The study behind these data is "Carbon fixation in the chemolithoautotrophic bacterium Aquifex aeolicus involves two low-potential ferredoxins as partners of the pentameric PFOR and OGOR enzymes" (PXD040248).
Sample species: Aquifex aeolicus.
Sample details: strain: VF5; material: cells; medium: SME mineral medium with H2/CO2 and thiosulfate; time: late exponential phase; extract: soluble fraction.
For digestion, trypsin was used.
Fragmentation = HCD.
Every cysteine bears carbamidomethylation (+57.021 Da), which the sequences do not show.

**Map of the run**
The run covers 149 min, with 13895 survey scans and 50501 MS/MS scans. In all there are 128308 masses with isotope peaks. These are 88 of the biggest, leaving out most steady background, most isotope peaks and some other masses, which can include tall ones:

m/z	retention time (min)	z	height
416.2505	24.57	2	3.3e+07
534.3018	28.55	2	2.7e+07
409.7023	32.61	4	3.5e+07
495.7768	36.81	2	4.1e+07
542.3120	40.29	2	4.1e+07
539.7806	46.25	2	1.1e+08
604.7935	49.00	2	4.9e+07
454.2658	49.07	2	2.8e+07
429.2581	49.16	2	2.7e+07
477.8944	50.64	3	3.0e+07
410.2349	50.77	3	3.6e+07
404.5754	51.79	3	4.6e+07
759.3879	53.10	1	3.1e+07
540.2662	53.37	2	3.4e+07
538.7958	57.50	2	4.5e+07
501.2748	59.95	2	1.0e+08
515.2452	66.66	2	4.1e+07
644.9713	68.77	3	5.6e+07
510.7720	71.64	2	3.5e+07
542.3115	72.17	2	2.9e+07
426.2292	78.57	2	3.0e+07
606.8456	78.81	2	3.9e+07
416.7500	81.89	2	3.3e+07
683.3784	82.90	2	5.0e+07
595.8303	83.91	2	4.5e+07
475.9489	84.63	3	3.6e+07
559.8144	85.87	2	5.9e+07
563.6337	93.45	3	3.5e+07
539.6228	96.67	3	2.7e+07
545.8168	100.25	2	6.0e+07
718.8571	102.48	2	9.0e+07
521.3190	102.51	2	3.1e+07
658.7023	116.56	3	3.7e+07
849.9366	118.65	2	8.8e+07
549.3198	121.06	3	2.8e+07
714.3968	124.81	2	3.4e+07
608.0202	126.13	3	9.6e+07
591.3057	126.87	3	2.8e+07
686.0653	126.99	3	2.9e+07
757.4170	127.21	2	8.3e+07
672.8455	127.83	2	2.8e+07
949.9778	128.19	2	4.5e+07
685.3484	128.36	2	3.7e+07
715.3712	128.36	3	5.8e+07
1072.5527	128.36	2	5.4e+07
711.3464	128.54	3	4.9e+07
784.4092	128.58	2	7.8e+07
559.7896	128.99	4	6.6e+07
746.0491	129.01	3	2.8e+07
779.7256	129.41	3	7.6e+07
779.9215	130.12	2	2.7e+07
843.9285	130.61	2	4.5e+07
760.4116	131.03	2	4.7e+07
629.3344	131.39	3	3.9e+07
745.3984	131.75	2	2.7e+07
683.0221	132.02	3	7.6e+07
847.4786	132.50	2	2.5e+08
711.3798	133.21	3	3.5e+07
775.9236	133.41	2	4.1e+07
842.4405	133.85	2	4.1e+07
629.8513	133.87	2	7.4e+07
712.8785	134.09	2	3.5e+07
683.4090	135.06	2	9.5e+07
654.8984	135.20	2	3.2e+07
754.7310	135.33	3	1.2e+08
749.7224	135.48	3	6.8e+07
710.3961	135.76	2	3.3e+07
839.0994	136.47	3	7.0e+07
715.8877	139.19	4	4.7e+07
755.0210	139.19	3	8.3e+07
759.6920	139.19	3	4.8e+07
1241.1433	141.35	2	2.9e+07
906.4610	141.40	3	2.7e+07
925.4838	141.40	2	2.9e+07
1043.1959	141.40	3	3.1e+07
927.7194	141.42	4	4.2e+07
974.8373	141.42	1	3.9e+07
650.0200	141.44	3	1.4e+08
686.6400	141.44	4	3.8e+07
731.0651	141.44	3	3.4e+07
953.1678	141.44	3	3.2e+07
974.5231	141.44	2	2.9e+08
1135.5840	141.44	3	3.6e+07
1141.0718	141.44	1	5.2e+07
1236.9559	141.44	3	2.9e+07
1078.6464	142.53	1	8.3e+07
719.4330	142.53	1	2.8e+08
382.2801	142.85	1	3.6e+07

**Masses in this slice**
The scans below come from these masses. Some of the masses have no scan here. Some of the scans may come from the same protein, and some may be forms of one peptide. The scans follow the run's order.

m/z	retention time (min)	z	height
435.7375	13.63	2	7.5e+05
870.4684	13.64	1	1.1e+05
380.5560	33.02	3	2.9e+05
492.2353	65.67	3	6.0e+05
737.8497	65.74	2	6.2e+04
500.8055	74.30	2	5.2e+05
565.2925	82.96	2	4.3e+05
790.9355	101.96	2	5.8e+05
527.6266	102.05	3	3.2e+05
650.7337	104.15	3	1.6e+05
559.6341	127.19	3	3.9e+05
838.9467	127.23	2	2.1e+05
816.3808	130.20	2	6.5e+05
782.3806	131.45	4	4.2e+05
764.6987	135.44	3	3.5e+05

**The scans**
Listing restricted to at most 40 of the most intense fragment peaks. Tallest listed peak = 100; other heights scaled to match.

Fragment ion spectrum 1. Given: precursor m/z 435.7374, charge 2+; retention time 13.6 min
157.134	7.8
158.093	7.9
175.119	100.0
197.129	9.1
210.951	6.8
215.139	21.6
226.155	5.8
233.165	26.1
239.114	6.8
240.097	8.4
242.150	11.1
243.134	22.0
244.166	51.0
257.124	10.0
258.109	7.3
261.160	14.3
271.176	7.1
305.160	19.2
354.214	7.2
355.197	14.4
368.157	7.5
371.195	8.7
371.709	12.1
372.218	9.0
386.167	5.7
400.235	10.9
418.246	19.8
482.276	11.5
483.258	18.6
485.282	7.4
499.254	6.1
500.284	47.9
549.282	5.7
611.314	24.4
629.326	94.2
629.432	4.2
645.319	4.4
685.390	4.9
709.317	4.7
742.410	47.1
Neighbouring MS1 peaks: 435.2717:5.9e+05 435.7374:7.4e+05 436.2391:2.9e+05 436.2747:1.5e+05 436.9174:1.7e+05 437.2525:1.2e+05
Peptide: GALEQQPK (0.99)
Peak assignments: 244.166: y2; 500.284: y4; 629.326: y5; 742.410: y6; 371.709: y6++; 242.150: b3; 371.195: b4; 499.254: b5; 226.155: y2-H2O; 354.214: y3-H2O; 355.197: y3-NH3; 482.276: y4-H2O; 483.258: y4-NH3; 611.314: y5-H2O; 215.139: int LE-CO; 240.097: int EQ-H2O; 243.134: int LE; 257.124: int QQ; 258.109: int EQ; 368.157: int EQQ-H2O; 386.167: int EQQ

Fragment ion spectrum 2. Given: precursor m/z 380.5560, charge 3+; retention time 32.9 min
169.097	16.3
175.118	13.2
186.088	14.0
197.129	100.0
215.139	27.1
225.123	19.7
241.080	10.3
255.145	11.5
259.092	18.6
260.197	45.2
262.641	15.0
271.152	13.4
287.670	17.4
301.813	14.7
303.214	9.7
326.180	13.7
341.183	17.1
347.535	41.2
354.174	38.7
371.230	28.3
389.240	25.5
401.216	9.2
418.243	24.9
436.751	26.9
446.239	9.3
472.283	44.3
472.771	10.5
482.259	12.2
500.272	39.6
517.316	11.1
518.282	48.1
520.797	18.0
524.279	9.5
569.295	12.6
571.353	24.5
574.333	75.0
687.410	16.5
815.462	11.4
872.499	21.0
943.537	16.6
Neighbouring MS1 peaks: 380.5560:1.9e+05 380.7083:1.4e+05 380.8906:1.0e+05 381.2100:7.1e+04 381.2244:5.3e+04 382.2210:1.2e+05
Peptide: VPAGGALGVDRK (0.99)
Peak assignments: 303.214: y2; 418.243: y3; 517.316: y4; 574.333: y5; 287.670: y5++; 687.410: y6; 872.499: y9; 436.751: y9++; 943.537: y10; 520.797: y11++; 347.535: y11+++; 197.129: b2; 401.216: y3-NH3; 186.088: int AGG

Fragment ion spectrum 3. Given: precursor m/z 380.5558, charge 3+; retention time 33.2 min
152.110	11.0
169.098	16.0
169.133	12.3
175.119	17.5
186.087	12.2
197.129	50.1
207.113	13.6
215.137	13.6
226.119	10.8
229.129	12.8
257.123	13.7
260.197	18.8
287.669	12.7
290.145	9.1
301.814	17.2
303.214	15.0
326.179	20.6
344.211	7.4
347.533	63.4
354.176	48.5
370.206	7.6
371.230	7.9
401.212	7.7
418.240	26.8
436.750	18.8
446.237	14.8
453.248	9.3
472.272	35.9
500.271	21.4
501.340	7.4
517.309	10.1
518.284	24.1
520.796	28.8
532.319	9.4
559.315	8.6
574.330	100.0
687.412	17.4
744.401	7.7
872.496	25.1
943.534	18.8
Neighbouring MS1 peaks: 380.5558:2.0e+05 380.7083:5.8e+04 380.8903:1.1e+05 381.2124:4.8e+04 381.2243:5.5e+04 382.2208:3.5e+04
The same precursor as scan 2 and at about the same time. Recurring here: scan 2's y5, y5++, y6, y9, y9++, y10, y11++ and y11+++.
Peptide: VPAGGALGVDRK (0.99)
Peak assignments: 303.214: y2; 152.110: y2++; 418.240: y3; 517.309: y4; 574.330: y5; 287.669: y5++; 687.412: y6; 344.211: y6++; 872.496: y9; 436.750: y9++; 943.534: y10; 472.272: y10++; 520.796: y11++; 347.533: y11+++; 197.129: b2; 453.248: b6; 401.212: y3-NH3; 169.133: a2; 169.098: int PA; 186.087: int AGG; 226.119: int PAG; 257.123: int AGGA; 354.176: int PAGGA

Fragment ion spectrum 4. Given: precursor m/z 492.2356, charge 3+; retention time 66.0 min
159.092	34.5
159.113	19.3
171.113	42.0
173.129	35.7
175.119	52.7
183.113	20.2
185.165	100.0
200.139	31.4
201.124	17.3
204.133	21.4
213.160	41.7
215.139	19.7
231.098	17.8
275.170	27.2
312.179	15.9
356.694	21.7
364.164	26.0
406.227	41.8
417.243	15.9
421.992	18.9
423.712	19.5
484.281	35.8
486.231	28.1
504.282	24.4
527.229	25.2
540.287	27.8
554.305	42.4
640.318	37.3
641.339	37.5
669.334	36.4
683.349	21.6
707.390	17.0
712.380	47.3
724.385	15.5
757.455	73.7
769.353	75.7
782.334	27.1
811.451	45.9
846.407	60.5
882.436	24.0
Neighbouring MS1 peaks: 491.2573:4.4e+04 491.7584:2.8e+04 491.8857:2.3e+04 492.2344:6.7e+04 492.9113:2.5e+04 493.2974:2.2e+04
Peptide: QDAQSVYEHLER (0.90)
Peak assignments: 175.119: y1; 417.243: y3; 554.305: y4; 683.349: y5; 846.407: y6; 423.712: y6++; 486.231: prec-H2O+++

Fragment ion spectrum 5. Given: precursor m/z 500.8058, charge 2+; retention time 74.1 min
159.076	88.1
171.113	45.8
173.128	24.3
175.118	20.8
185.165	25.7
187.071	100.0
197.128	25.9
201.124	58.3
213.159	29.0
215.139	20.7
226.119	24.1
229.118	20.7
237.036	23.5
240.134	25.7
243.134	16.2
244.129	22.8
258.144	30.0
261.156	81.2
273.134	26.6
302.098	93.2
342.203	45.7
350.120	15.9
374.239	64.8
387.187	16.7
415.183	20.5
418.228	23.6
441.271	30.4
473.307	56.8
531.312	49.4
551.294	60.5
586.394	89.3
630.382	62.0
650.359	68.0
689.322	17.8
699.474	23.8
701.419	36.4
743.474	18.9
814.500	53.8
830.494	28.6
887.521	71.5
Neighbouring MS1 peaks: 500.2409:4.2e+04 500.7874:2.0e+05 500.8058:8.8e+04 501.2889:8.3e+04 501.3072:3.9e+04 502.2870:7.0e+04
Peptide: LGSLVIEAAK (0.85); alternatively LGSLVLEAAK (0.10)
The sequence fits with Ile and with Leu.
Peak assignments (best match): 418.228: y4; 531.312: y5; 630.382: y6; 743.474: y7; 830.494: y8; 887.521: y9; 171.113: b2; 258.144: b3; 201.124: y2-NH3; 240.134: b3-H2O; 342.203: int VIE
Likely co-fragmented peptide: GEDILVINK [z=2] - 187.071: b2; 261.156: y2; 302.098: b3; 374.239: y3; 415.183: b4; 473.307: y4; 586.394: y5; 699.474: y6; 814.500: y7

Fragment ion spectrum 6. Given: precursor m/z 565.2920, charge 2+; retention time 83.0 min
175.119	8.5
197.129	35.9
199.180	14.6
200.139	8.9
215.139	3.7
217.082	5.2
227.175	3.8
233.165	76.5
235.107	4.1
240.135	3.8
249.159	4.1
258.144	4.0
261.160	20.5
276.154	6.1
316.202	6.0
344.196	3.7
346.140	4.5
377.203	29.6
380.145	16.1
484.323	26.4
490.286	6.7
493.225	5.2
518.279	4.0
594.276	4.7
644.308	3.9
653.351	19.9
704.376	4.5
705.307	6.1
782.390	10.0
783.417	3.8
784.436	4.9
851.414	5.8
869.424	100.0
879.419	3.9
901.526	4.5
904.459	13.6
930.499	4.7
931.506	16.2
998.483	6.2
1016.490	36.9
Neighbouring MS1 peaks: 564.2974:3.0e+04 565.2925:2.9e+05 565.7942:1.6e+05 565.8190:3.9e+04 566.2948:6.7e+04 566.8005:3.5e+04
Peptide: IFSEYITEK (0.99)
Peak assignments: 276.154: y2; 377.203: y3; 490.286: y4; 653.351: y5; 782.390: y6; 869.424: y7; 1016.490: y8; 261.160: b2; 258.144: y2-H2O; 851.414: y7-H2O; 998.483: y8-H2O; 233.165: a2; 197.129: int IT-H2O; 215.139: int IT; 217.082: int SE; 235.107: int FS; 380.145: int SEY; 493.225: int SEYI

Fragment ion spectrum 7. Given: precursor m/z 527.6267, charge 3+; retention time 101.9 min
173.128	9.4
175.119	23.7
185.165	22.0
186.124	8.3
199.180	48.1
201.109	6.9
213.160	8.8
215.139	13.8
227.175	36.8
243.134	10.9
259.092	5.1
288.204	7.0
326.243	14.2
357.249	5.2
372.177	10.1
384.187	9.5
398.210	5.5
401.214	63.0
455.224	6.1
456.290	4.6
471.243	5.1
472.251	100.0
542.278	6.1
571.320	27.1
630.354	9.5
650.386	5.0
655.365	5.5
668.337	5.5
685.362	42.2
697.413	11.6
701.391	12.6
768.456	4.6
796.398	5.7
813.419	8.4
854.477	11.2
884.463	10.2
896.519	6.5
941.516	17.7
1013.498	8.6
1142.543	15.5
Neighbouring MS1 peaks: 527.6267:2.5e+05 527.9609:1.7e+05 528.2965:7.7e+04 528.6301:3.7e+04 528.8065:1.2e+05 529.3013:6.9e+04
Peptide: LIVIEEAQNVAPER (0.99)
Peak assignments: 175.119: y1; 401.214: y3; 201.109: y3++; 472.251: y4; 571.320: y5; 685.362: y6; 813.419: y7; 884.463: y8; 1013.498: y9; 1142.543: y10; 227.175: b2; 326.243: b3; 697.413: b6; 768.456: b7; 384.187: y3-NH3; 455.224: y4-NH3; 668.337: y6-NH3; 796.398: y7-NH3; 398.210: y7-H2O++; 199.180: a2; 185.165: int IV-CO; 213.160: int IV; 215.139: int IE-CO; 243.134: int IE; 259.092: int EE; 372.177: int IEE; 471.243: int VIEE

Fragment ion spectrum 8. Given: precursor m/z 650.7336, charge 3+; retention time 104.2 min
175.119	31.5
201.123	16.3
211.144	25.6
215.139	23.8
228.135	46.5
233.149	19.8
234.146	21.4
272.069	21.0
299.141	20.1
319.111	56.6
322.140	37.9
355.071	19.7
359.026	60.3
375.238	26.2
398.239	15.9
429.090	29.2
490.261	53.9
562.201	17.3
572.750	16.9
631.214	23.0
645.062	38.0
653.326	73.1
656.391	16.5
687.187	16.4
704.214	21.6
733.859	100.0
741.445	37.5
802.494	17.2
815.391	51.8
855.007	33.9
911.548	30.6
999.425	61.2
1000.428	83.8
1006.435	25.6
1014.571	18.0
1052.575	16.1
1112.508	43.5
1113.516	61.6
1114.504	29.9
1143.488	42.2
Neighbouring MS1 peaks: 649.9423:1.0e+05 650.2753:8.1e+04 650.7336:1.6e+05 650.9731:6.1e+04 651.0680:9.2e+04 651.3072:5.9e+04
Peptide: KLNLGLIAITQRPANLSK (0.90)
Peak assignments: 234.146: y2; 1014.571: y9; 656.391: y12++; 741.445: y14++; 855.007: y16++; 911.548: y17++; 802.494: b15++; 645.062: prec-NH3+++

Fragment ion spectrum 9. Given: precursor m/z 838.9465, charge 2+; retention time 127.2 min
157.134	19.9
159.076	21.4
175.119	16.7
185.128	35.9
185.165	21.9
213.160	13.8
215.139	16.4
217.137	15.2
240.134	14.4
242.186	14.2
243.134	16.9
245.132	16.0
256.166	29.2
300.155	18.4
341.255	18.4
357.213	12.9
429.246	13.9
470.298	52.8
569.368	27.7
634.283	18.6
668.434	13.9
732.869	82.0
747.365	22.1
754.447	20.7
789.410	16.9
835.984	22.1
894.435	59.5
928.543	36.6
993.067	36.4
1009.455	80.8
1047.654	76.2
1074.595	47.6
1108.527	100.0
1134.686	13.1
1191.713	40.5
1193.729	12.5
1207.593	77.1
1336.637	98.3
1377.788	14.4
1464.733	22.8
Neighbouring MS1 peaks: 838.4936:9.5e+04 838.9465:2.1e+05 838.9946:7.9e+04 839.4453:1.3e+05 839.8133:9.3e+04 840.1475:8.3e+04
Peptide: VLKEVVDFLNSEER (0.99)
Peak assignments: 175.119: y1; 634.283: y5; 747.365: y6; 894.435: y7; 1009.455: y8; 1108.527: y9; 1207.593: y10; 1336.637: y11; 1464.733: y12; 732.869: y12++; 789.410: y13++; 213.160: b2; 341.255: b3; 470.298: b4; 569.368: b5; 668.434: b6; 185.165: a2; 242.186: int LK; 357.213: int KEV

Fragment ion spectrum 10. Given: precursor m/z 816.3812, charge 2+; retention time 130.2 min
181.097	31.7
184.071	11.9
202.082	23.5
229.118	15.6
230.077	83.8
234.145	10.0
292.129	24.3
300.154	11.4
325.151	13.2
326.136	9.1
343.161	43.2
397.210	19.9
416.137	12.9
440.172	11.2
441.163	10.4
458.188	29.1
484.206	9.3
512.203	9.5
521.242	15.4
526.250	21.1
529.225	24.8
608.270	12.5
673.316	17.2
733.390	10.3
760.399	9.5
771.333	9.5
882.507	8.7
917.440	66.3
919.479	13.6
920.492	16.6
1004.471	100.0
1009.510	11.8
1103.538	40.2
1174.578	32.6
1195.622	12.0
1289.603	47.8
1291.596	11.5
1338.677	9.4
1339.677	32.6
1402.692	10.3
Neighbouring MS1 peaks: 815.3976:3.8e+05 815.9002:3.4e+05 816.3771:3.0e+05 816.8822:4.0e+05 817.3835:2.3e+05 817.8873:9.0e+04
Peptide: NDLDAVSPFFEYSK (0.99)
Peak assignments: 234.145: y2; 397.210: y3; 526.250: y4; 673.316: y5; 917.440: y7; 1004.471: y8; 1103.538: y9; 1174.578: y10; 1289.603: y11; 1402.692: y12; 230.077: b2; 343.161: b3; 458.188: b4; 529.225: b5; 325.151: b3-H2O; 326.136: b3-NH3; 441.163: b4-NH3; 512.203: b5-NH3; 202.082: a2; 229.118: int DL; 300.154: int LDA; 521.242: int PFFE; 771.333: int PFFEYS

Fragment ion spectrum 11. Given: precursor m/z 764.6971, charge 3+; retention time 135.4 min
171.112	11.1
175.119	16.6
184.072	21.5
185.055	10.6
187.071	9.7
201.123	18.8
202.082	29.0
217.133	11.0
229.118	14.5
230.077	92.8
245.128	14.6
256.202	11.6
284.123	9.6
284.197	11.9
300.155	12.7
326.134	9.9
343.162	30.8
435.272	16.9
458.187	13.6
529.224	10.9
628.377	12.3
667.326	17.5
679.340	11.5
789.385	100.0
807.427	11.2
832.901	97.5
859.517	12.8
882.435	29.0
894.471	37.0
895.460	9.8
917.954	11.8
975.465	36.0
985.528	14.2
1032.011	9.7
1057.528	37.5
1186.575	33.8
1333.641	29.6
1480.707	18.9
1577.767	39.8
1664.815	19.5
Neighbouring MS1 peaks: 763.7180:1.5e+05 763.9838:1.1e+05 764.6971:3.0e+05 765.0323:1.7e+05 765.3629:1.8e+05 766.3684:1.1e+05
Relative to scan 10, this peptide measures about 660.32 Da heavier. The peaks in common include that scan's b2, b3, b4 and b5. Shifted by that mass: scan 10's y2 to 894.471 (y7 here), y3 to 1057.528 (y8 here), y4 to 1186.575 (y9 here), y5 to 1333.641 (y10 here), y7 to 1577.767 (y12 here).
Peptide: NDLDAVSPFFEYSKEDIFR (0.99)
Peak assignments: 175.119: y1; 435.272: y3; 679.340: y5; 807.427: y6; 894.471: y7; 1057.528: y8; 1186.575: y9; 1333.641: y10; 667.326: y10++; 1480.707: y11; 1577.767: y12; 789.385: y12++; 1664.815: y13; 832.901: y13++; 882.435: y14++; 917.954: y15++; 975.465: y16++; 1032.011: y17++; 230.077: b2; 343.162: b3; 458.187: b4; 529.224: b5; 326.134: b3-NH3; 202.082: a2; 171.112: int AV; 187.071: int DA; 201.123: int DL-CO; 217.133: int PF-CO; 229.118: int DL; 245.128: int PF; 300.155: int LDA

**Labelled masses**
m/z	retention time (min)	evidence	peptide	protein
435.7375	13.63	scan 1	GALEQQPK	PLD phosphodiesterase domain-containing protein (O67704)
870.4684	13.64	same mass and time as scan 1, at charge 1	GALEQQPK	PLD phosphodiesterase domain-containing protein (O67704)
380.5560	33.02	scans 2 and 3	VPAGGALGVDRK	trmFO
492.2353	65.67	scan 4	QDAQSVYEHLER	PLD phosphodiesterase domain-containing protein (O67704)
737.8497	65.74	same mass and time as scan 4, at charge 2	QDAQSVYEHLER	PLD phosphodiesterase domain-containing protein (O67704)
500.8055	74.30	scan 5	LGSLVIEAAK	trmFO
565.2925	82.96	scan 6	IFSEYITEK	trmFO
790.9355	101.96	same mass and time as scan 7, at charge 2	LIVIEEAQNVAPER	PLD phosphodiesterase domain-containing protein (O67704)
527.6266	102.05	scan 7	LIVIEEAQNVAPER	PLD phosphodiesterase domain-containing protein (O67704)
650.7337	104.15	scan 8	KLNLGLIAITQRPANLSK	PLD phosphodiesterase domain-containing protein (O67704)
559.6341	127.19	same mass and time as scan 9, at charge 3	VLKEVVDFLNSEER	PLD phosphodiesterase domain-containing protein (O67704)
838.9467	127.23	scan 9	VLKEVVDFLNSEER	PLD phosphodiesterase domain-containing protein (O67704)
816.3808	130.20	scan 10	NDLDAVSPFFEYSK	PLD phosphodiesterase domain-containing protein (O67704)
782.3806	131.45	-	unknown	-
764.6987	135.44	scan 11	NDLDAVSPFFEYSKEDIFR	PLD phosphodiesterase domain-containing protein (O67704)

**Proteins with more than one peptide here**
- Scans 1, 4, 7, 8, 9, 10 and 11: 7 peptides of PLD phosphodiesterase domain-containing protein (aq_1852, O67704). These scans cover residues 427-438, 443-464, 502-515, 541-558 and 576-594 of its 625 residues.
- Scans 2, 3, 5 and 6: 3 peptides of Methylenetetrahydrofolate--tRNA-(uracil-5-)-methyltransferase TrmFO (trmFO, O66913). These scans cover residues 75-84 and 88-108 of its 445 residues.